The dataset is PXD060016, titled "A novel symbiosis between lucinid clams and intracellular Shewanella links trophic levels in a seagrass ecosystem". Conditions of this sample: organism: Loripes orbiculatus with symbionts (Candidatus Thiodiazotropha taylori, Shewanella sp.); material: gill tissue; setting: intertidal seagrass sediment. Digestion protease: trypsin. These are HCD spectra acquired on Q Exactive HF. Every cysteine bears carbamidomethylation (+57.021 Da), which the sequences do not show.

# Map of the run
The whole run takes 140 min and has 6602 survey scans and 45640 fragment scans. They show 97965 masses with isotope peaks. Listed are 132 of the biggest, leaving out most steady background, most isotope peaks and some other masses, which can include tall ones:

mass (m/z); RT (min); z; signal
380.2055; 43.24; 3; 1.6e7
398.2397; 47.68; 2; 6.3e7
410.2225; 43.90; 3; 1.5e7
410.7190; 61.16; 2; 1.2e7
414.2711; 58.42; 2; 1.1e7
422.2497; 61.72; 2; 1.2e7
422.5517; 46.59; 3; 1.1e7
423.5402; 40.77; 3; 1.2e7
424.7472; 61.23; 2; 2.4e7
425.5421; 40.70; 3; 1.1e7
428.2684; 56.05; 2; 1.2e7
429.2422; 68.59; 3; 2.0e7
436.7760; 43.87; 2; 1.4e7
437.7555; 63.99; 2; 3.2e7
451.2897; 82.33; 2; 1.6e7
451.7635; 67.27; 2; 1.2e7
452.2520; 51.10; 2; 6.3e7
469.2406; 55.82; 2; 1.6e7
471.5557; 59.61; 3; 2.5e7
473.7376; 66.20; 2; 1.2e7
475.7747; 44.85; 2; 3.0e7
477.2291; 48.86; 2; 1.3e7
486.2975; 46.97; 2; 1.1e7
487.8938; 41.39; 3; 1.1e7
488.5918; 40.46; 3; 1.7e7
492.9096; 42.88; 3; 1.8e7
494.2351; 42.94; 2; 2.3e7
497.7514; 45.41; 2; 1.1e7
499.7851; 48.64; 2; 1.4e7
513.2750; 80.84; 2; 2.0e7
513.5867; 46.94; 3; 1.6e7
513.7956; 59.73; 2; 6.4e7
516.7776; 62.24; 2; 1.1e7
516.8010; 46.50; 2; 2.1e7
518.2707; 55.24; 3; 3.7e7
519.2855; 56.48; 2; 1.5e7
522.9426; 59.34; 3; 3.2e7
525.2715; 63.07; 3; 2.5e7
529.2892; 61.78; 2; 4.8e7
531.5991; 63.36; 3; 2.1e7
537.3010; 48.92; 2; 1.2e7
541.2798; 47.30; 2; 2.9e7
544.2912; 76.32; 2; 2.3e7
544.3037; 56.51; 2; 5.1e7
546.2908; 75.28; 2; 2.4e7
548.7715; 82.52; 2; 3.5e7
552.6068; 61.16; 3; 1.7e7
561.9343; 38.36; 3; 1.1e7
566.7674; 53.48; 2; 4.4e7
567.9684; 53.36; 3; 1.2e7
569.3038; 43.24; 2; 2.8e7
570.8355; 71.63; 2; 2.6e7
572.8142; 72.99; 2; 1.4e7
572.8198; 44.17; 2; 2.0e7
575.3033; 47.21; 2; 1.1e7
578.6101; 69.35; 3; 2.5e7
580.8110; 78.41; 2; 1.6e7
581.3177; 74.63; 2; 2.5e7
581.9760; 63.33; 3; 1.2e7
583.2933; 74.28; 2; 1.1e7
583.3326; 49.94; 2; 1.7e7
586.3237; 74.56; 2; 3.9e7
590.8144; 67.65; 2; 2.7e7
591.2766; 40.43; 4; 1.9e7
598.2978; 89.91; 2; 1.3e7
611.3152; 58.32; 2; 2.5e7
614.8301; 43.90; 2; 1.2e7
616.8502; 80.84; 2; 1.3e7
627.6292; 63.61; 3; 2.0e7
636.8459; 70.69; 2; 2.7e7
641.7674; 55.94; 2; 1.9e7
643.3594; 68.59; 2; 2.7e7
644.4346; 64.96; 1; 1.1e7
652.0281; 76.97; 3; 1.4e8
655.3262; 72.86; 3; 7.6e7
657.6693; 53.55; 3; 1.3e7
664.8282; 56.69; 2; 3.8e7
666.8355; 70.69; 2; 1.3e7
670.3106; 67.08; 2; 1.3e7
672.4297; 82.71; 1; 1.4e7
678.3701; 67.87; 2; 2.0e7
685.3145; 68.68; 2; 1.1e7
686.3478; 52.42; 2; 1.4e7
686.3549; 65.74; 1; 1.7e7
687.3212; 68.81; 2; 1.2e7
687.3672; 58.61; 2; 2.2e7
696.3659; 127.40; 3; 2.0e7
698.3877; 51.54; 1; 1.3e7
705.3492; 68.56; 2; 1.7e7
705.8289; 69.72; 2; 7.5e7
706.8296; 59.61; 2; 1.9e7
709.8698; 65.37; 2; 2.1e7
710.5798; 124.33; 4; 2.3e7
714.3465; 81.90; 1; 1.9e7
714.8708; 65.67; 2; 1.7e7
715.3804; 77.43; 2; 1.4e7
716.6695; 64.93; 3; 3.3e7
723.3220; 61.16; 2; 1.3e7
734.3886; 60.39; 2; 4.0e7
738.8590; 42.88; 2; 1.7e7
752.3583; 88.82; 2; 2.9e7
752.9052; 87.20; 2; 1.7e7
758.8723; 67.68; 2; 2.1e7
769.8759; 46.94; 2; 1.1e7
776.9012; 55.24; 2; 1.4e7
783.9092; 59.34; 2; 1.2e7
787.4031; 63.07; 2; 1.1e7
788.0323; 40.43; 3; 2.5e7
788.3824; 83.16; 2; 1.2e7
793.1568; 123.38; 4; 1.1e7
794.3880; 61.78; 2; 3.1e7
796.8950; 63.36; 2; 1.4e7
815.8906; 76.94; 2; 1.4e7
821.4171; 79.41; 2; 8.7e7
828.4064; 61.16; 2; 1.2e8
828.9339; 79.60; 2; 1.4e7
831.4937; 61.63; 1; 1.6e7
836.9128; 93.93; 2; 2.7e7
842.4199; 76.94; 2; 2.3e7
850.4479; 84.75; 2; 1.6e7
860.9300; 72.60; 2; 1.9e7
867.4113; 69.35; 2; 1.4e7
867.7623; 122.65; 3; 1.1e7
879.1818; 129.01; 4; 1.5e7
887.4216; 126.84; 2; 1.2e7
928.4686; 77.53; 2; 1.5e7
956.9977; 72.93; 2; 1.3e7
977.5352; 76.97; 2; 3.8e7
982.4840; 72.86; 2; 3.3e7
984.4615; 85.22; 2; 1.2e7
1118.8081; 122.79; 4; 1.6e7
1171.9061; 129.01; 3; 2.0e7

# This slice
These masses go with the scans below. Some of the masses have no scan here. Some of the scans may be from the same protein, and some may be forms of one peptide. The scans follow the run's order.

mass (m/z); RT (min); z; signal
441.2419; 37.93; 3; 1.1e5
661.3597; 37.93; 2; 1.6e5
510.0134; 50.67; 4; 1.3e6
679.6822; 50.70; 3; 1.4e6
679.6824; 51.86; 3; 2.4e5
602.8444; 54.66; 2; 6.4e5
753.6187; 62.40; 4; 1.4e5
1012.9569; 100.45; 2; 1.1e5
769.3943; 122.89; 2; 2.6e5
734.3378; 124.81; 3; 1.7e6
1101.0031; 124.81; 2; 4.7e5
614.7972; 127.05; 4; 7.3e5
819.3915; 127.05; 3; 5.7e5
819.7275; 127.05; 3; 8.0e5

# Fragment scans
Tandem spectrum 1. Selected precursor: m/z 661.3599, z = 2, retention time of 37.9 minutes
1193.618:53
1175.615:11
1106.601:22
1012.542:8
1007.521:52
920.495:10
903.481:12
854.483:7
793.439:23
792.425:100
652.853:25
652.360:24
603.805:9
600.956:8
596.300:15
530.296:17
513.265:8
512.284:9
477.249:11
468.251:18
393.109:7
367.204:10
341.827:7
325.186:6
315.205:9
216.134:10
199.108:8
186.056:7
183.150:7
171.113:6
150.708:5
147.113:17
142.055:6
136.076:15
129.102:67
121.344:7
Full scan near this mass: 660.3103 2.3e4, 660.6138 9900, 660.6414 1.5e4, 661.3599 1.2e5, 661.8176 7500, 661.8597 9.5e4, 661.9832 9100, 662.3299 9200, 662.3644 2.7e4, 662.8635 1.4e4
Peptide call: KSVSQPVQTGYK, confident
What each peak is:
| m/z | ion |
|---|---|
| 129.102 | y1-H2O |
| 136.076 | Y immonium |
| 147.113 | y1 |
| 199.108 | b2-NH3 |
| 216.134 | b2 |
| 315.205 | b3 |
| 367.204 | y3 |
| 468.251 | y4 |
| 512.284 | b5-H2O |
| 513.265 | b5-NH3 |
| 530.296 | b5 |
| 596.300 | y5 |
| 652.360 | prec-H2O++ |
| 652.853 | prec-NH3++ |
| 792.425 | y7 |
| 854.483 | b8 |
| 920.495 | y8 |
| 1007.521 | y9 |
| 1012.542 | b10 |
| 1106.601 | y10 |
| 1175.615 | b11 |
| 1193.618 | y11 |

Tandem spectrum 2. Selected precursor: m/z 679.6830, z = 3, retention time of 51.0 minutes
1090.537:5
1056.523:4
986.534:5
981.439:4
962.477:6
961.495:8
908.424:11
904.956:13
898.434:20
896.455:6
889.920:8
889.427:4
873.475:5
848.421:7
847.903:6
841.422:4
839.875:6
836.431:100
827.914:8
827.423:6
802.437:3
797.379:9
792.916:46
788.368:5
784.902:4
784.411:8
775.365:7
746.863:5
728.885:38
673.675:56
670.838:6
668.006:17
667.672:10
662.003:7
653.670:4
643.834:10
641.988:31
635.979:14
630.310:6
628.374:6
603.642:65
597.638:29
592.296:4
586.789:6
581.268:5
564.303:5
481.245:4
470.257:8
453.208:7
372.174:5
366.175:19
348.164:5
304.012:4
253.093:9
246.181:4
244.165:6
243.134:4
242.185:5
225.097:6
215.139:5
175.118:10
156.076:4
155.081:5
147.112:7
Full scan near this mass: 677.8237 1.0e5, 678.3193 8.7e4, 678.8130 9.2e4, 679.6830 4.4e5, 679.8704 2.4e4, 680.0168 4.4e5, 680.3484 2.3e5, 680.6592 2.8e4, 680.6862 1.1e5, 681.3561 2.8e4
Peptide call: IDHSQVANVCERPSVVAR, confident
From: Dissimilatory-type sulfite reductase subunit beta (dsrB, A0A9E4TBC8, Candidatus Thiodiazotropha)
What each peak is:
| m/z | ion |
|---|---|
| 175.118 | y1 |
| 225.097 | int HS |
| 253.093 | int DH |
| 348.164 | b3-H2O |
| 366.175 | b3 |
| 453.208 | b4 |
| 581.268 | b5 |
| 603.642 | y16+++ |
| 628.374 | y6 |
| 641.988 | y17+++ |
| 643.834 | y11++ |
| 670.838 | y12-NH3++ |
| 673.675 | prec-H2O+++ |
| 728.885 | y13++ |
| 784.411 | y14-NH3++ |
| 788.368 | b14-H2O++ |
| 792.916 | y14++ |
| 797.379 | b14++ |
| 827.423 | y15-H2O++ |
| 827.914 | y15-NH3++ |
| 836.431 | y15++ |
| 896.455 | b16++ |
| 904.956 | y16++ |
| 962.477 | y17++ |
| 1056.523 | y9-NH3 |

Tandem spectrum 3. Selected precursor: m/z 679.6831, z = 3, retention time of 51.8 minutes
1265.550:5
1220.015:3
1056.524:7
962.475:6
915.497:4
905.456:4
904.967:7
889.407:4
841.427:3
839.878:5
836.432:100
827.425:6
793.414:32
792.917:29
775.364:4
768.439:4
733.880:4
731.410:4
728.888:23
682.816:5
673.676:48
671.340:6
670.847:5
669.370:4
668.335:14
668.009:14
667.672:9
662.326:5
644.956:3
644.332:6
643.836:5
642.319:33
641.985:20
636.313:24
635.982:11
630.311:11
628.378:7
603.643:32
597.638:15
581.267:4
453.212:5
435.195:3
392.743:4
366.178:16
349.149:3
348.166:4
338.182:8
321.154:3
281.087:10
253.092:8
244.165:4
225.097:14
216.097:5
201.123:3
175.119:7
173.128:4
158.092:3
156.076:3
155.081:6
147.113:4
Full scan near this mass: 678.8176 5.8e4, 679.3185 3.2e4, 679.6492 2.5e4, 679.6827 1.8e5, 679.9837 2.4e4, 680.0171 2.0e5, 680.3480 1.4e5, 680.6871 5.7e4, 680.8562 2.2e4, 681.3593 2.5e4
Same precursor as scan 2. Shared peaks include that scan's y11++, y13++, y14++, y15++, y16++, y16+++, y17++ and y17+++.
Peptide call: IDHSQVANVCERPSVVAR, confident
From: Dissimilatory-type sulfite reductase subunit beta (dsrB, A0A9E4TBC8, Candidatus Thiodiazotropha)
What each peak is:
| m/z | ion |
|---|---|
| 158.092 | y1-NH3 |
| 175.119 | y1 |
| 201.123 | a2 |
| 216.097 | int SQ |
| 225.097 | int HS |
| 253.092 | int DH |
| 338.182 | a3 |
| 348.166 | b3-H2O |
| 366.178 | b3 |
| 392.743 | y7++ |
| 435.195 | b4-H2O |
| 453.212 | b4 |
| 581.267 | b5 |
| 603.643 | y16+++ |
| 628.378 | y6 |
| 641.985 | y17+++ |
| 642.319 | y17+++ isotope |
| 643.836 | y11++ |
| 644.332 | y11++ isotope |
| 662.326 | b6-H2O |
| 670.847 | y12-NH3++ |
| 673.676 | prec-H2O+++ |
| 728.888 | y13++ |
| 792.917 | y14++ |
| 793.414 | y14++ isotope |
| 827.425 | y15-H2O++ |
| 836.432 | y15++ |
| 904.967 | y16++ |
| 962.475 | y17++ |
| 1056.524 | y9-NH3 |

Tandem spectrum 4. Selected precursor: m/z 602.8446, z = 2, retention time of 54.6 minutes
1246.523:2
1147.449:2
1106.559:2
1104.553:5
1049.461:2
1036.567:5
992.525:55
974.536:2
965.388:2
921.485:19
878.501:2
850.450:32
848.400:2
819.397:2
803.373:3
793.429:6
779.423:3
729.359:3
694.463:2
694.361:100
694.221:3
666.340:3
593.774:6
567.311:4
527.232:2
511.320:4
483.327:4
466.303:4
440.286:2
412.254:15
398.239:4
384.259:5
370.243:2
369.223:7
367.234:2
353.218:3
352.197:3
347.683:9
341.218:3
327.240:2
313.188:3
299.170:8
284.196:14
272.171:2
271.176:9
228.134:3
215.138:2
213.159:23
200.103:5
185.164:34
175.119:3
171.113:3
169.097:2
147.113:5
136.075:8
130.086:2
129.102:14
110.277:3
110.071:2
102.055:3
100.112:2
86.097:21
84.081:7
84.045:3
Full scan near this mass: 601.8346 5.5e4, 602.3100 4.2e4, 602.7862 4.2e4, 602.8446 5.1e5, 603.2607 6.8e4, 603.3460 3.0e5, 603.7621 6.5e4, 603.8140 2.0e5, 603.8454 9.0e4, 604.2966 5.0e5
Peptide call: LVAAGVPNNPPR, confident
From: Dissimilatory-type sulfite reductase subunit beta (dsrB, A0A9E4TBC8, Candidatus Thiodiazotropha)
What each peak is:
| m/z | ion |
|---|---|
| 86.097 | L/I immonium |
| 171.113 | int VA |
| 175.119 | y1 |
| 185.164 | a2 |
| 200.103 | int AAG |
| 213.159 | b2 |
| 228.134 | int AGV |
| 272.171 | y2 |
| 284.196 | b3 |
| 299.170 | int VAAG |
| 347.683 | y6++ |
| 352.197 | y3-NH3 |
| 369.223 | y3 |
| 384.259 | a5 |
| 412.254 | b5 |
| 483.327 | a6 |
| 511.320 | b6 |
| 694.361 | y6 |
| 793.429 | y7 |
| 850.450 | y8 |
| 921.485 | y9 |
| 992.525 | y10 |

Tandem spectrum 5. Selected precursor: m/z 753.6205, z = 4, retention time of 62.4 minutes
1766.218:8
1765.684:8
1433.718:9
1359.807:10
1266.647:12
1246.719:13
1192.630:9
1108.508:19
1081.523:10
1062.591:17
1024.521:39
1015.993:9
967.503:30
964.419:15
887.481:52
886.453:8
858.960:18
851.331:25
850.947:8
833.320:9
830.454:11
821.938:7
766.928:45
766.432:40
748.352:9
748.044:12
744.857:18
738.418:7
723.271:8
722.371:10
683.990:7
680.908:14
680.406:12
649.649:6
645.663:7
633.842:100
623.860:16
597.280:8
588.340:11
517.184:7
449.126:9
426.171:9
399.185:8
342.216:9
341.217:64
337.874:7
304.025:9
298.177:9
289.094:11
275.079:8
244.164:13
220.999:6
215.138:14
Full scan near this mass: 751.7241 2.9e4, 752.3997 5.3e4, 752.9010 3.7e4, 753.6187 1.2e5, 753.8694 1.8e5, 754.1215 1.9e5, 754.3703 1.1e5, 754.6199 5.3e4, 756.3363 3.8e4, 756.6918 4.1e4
Peptide call: ITTSCCQINCGGQGDIAINIQHTKPPK, confident
From: Dissimilatory-type sulfite reductase subunit beta (dsrB, A0A9E4TBC8, Candidatus Thiodiazotropha)
What each peak is:
| m/z | ion |
|---|---|
| 215.138 | b2 |
| 244.164 | y2 |
| 275.079 | int NC |
| 289.094 | int CQ |
| 298.177 | b3-H2O |
| 341.217 | y3 |
| 449.126 | int CCQ |
| 588.340 | y10++ |
| 623.860 | y11++ |
| 680.406 | y12++ |
| 680.908 | y12++ isotope |
| 723.271 | b6 |
| 766.432 | y14++ |
| 766.928 | y14++ isotope |
| 821.938 | y15-NH3++ |
| 830.454 | y15++ |
| 833.320 | b7-H2O |
| 851.331 | b7 |
| 858.960 | y16++ |
| 887.481 | y17++ |
| 964.419 | b8 |
| 967.503 | y18++ |
| 1015.993 | y19-NH3++ |
| 1024.521 | y19++ |
| 1062.591 | y9 |
| 1246.719 | y11 |
| 1359.807 | y12 |

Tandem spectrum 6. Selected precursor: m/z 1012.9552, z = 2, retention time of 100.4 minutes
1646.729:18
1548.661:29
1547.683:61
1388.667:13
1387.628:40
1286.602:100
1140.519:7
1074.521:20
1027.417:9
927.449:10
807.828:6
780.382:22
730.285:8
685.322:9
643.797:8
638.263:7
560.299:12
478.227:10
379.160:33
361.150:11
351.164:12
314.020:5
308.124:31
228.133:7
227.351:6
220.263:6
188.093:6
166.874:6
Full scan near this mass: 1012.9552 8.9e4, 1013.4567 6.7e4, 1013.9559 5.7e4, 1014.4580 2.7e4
Peptide call: SYGAVCTPDFFGYNADLK, confident
From: Thioredoxin family protein (JAZ07_12770, A0A9E4N479, Candidatus Thiodiazotropha)
What each peak is:
| m/z | ion |
|---|---|
| 228.133 | int GAV |
| 308.124 | b3 |
| 351.164 | a4 |
| 361.150 | b4-H2O |
| 379.160 | b4 |
| 478.227 | b5 |
| 560.299 | y5 |
| 638.263 | b6 |
| 643.797 | y11++ |
| 685.322 | y12-H2O++ |
| 780.382 | y7 |
| 927.449 | y8 |
| 1074.521 | y9 |
| 1286.602 | y11 |
| 1387.628 | y12 |
| 1547.683 | y13 |
| 1646.729 | y14 |

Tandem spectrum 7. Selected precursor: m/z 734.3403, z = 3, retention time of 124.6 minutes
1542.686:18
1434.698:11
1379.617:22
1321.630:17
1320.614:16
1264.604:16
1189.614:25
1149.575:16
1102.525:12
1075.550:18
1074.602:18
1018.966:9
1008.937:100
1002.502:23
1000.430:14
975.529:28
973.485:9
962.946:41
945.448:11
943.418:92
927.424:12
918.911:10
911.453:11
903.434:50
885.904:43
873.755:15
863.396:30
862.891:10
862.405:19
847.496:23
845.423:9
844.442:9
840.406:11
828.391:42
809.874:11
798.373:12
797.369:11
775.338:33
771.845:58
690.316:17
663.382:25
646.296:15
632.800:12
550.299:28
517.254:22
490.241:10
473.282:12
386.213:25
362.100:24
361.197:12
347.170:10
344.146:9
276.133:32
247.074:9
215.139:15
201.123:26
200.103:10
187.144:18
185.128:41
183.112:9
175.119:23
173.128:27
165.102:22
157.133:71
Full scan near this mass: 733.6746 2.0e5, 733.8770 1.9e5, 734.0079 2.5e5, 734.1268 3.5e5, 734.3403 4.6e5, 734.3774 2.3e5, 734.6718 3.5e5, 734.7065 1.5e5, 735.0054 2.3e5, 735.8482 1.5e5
Peptide call: ALMDDLYDDFVKEEMPNR, probable
From: Dissimilatory-type sulfite reductase subunit beta (dsrB, A0A9E4TBC8, Candidatus Thiodiazotropha)
What each peak is:
| m/z | ion |
|---|---|
| 157.133 | a2 |
| 175.119 | y1 |
| 185.128 | b2 |
| 247.074 | int MD |
| 344.146 | int DDL |
| 362.100 | int MDD |
| 386.213 | y3 |
| 517.254 | y4 |
| 632.800 | y10++ |
| 646.296 | y5 |
| 690.316 | y11++ |
| 771.845 | y12++ |
| 775.338 | y6 |
| 828.391 | y13++ |
| 885.904 | y14++ |
| 903.434 | y7 |
| 943.418 | y15++ |
| 1000.430 | y16-NH3++ |
| 1002.502 | y8 |
| 1008.937 | y16++ |
| 1149.575 | y9 |
| 1264.604 | y10 |
| 1379.617 | y11 |
| 1542.686 | y12 |

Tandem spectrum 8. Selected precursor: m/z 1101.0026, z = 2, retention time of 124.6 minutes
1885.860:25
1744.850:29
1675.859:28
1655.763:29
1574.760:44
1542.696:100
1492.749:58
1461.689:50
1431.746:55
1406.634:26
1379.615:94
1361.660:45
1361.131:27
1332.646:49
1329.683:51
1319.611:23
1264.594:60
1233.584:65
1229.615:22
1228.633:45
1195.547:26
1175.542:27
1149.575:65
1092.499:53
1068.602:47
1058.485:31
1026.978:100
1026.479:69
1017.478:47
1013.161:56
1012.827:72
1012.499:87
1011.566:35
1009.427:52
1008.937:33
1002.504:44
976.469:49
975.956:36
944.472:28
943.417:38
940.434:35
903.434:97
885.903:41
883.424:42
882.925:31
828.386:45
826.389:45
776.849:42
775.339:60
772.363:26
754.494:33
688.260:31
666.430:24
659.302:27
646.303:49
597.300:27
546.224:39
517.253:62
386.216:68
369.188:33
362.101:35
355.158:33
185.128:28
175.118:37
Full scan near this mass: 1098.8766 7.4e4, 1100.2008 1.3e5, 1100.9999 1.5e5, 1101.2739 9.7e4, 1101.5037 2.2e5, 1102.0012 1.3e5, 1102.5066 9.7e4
Same neutral mass as scan 7, in a different charge state and at about the same time. The peaks in common include that scan's y9, y10, y11, y12, y13++, y14++, y15++ and y16++.
Peptide call: ALMDDLYDDFVKEEMPNR, confident
From: Dissimilatory-type sulfite reductase subunit beta (dsrB, A0A9E4TBC8, Candidatus Thiodiazotropha)
What each peak is:
| m/z | ion |
|---|---|
| 175.118 | y1 |
| 185.128 | b2 |
| 362.101 | int MDD |
| 369.188 | y3-NH3 |
| 386.216 | y3 |
| 517.253 | y4 |
| 546.224 | b5 |
| 646.303 | y5 |
| 659.302 | b6 |
| 775.339 | y6 |
| 828.386 | y13++ |
| 885.903 | y14++ |
| 903.434 | y7 |
| 943.417 | y15++ |
| 1002.504 | y8 |
| 1008.937 | y16++ |
| 1092.499 | prec-NH3++ |
| 1149.575 | y9 |
| 1264.594 | y10 |
| 1379.615 | y11 |
| 1542.696 | y12 |
| 1655.763 | y13 |
| 1885.860 | y15 |

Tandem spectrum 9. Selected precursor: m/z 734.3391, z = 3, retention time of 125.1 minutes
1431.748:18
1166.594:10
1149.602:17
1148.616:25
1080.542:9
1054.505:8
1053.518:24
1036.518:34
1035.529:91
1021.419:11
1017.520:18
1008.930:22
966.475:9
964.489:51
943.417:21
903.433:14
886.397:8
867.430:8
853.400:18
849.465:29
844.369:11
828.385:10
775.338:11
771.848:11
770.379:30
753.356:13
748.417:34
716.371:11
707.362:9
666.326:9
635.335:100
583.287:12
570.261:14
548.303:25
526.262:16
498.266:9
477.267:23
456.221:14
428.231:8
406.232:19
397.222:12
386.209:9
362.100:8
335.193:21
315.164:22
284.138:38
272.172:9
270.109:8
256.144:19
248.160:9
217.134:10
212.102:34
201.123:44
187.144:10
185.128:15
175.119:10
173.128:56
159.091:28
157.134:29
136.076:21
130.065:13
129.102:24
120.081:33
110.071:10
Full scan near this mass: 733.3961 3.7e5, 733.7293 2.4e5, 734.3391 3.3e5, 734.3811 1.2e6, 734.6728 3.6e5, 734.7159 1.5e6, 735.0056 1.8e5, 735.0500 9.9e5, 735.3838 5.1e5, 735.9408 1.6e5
The same precursor as scan 7 and at about the same time. Recurring here: that scan's y1, y3, y6, y7, y12++, y13++, y15++ and y16++.
Peptide call: ALMDDLYDDFVKEEMPNR, probable
From: Dissimilatory-type sulfite reductase subunit beta (dsrB, A0A9E4TBC8, Candidatus Thiodiazotropha)
What each peak is:
| m/z | ion |
|---|---|
| 120.081 | F immonium |
| 136.076 | Y immonium |
| 157.134 | a2 |
| 175.119 | y1 |
| 185.128 | b2 |
| 386.209 | y3 |
| 771.848 | y12++ |
| 775.338 | y6 |
| 828.385 | y13++ |
| 886.397 | y7-NH3 |
| 903.433 | y7 |
| 943.417 | y15++ |
| 1008.930 | y16++ |

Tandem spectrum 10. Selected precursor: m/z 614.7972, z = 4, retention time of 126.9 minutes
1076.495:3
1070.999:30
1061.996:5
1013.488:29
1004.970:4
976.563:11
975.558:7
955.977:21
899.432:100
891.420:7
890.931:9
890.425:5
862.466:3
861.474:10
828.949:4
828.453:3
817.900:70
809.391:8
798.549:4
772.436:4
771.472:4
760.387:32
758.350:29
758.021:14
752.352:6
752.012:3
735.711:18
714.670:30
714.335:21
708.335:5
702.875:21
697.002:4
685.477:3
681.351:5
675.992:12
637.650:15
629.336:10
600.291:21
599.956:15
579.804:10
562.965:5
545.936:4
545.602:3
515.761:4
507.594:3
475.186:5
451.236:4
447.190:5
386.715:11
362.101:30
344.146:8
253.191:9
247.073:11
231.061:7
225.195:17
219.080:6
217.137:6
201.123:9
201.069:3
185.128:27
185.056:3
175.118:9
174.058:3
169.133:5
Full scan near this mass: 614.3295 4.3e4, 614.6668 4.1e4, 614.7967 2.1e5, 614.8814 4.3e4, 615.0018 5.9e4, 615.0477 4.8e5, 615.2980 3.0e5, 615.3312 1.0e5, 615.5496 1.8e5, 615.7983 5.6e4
Compared with scan 7, the neutral mass is about 255.16 Da heavier. Recurring here: that scan's b2 and y1. Moved by the same mass, divided by the ion's charge: that scan's y10++ to 760.387 (y12++ here), y11++ to 817.900 (y13++ here), y12++ to 899.432 (y14++ here), y13++ to 955.977 (y15++ here), y14++ to 1013.488 (y16++ here).
Peptide call: ALMDDLYDDFVKEEMPNRVR, confident
From: Dissimilatory-type sulfite reductase subunit beta (dsrB, A0A9E4TBC8, Candidatus Thiodiazotropha)
What each peak is:
| m/z | ion |
|---|---|
| 175.118 | y1 |
| 185.128 | b2 |
| 219.080 | int MD-CO |
| 231.061 | int DD |
| 247.073 | int MD |
| 344.146 | int DDL |
| 362.101 | int MDD |
| 386.715 | y6++ |
| 451.236 | y7++ |
| 475.186 | int LMDD |
| 515.761 | y8++ |
| 545.602 | y13+++ |
| 545.936 | y13+++ isotope |
| 579.804 | y9++ |
| 599.956 | y14+++ |
| 600.291 | y14+++ isotope |
| 629.336 | y10++ |
| 637.650 | y15+++ |
| 675.992 | y16+++ |
| 702.875 | y11++ |
| 714.335 | y17+++ |
| 714.670 | y17+++ isotope |
| 758.021 | y18+++ |
| 758.350 | y18+++ isotope |
| 760.387 | y12++ |
| 809.391 | y13-NH3++ |
| 817.900 | y13++ |
| 890.425 | y14-H2O++ |
| 890.931 | y14-H2O++ isotope |
| 899.432 | y14++ |
| 955.977 | y15++ |
| 1004.970 | y16-NH3++ |
| 1013.488 | y16++ |
| 1061.996 | y17-H2O++ |
| 1070.999 | y17++ |

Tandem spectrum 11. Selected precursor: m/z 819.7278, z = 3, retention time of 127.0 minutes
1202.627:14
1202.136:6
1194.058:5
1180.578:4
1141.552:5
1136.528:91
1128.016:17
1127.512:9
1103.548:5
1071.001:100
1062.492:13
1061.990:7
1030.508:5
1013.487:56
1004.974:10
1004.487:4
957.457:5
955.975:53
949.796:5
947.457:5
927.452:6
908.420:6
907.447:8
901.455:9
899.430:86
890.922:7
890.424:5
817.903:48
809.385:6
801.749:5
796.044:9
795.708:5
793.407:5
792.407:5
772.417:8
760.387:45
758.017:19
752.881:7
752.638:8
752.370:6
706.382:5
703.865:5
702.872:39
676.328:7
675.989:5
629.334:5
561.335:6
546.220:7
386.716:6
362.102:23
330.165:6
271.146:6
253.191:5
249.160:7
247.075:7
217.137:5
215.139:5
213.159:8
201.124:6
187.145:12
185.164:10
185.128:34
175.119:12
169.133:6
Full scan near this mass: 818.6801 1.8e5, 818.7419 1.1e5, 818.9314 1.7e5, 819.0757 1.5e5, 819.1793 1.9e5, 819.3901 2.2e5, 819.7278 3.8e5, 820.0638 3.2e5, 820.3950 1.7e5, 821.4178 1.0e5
Peptide call: ALMDDLYDDFVKEEMPNRVR picked at isotope +1, confident
From: Dissimilatory-type sulfite reductase subunit beta (dsrB, A0A9E4TBC8, Candidatus Thiodiazotropha)
What each peak is:
| m/z | ion |
|---|---|
| 175.119 | y1 |
| 185.128 | b2 |
| 247.075 | int MD |
| 362.102 | int MDD |
| 386.716 | y6++ |
| 546.220 | b5 |
| 629.334 | y10++ |
| 702.872 | y11++ |
| 758.017 | y18+++ |
| 760.387 | y12++ |
| 772.417 | y6 |
| 795.708 | y19+++ |
| 796.044 | y19+++ isotope |
| 809.385 | y13-NH3++ |
| 817.903 | y13++ |
| 890.424 | y14-H2O++ |
| 890.922 | y14-NH3++ |
| 899.430 | y14++ |
| 947.457 | y15-NH3++ |
| 955.975 | y15++ |
| 1004.487 | y16-H2O++ |
| 1004.974 | y16-NH3++ |
| 1013.487 | y16++ |
| 1030.508 | y8 |
| 1061.990 | y17-H2O++ |
| 1062.492 | y17-NH3++ |
| 1071.001 | y17++ |
| 1127.512 | y18-H2O++ |
| 1128.016 | y18-NH3++ |
| 1136.528 | y18++ |

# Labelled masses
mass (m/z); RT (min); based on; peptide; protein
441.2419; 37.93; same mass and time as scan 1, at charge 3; KSVSQPVQTGYK; -
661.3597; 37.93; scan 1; KSVSQPVQTGYK; -
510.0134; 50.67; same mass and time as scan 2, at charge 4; IDHSQVANVCERPSVVAR; dsrB
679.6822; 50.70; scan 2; IDHSQVANVCERPSVVAR; dsrB
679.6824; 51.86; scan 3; IDHSQVANVCERPSVVAR; dsrB
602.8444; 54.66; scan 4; LVAAGVPNNPPR; dsrB
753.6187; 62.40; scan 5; ITTSCCQINCGGQGDIAINIQHTKPPK; dsrB
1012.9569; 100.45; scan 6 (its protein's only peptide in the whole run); SYGAVCTPDFFGYNADLK; Thioredoxin family protein (A0A9E4N479) (rests on one peptide)
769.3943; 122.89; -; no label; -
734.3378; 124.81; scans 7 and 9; ALMDDLYDDFVKEEMPNR; dsrB
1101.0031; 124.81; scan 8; ALMDDLYDDFVKEEMPNR; dsrB
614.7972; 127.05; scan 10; ALMDDLYDDFVKEEMPNRVR; dsrB
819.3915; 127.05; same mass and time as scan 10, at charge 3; ALMDDLYDDFVKEEMPNRVR; dsrB
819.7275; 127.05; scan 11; ALMDDLYDDFVKEEMPNRVR picked at isotope +1; dsrB

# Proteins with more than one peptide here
- Scans 2, 3, 4, 5, 7, 8, 9, 10 and 11: 5 peptides of Dissimilatory-type sulfite reductase subunit beta (dsrB, A0A9E4TBC8, Candidatus Thiodiazotropha). These scans cover residues 146-210 and 277-288 of its 311 residues.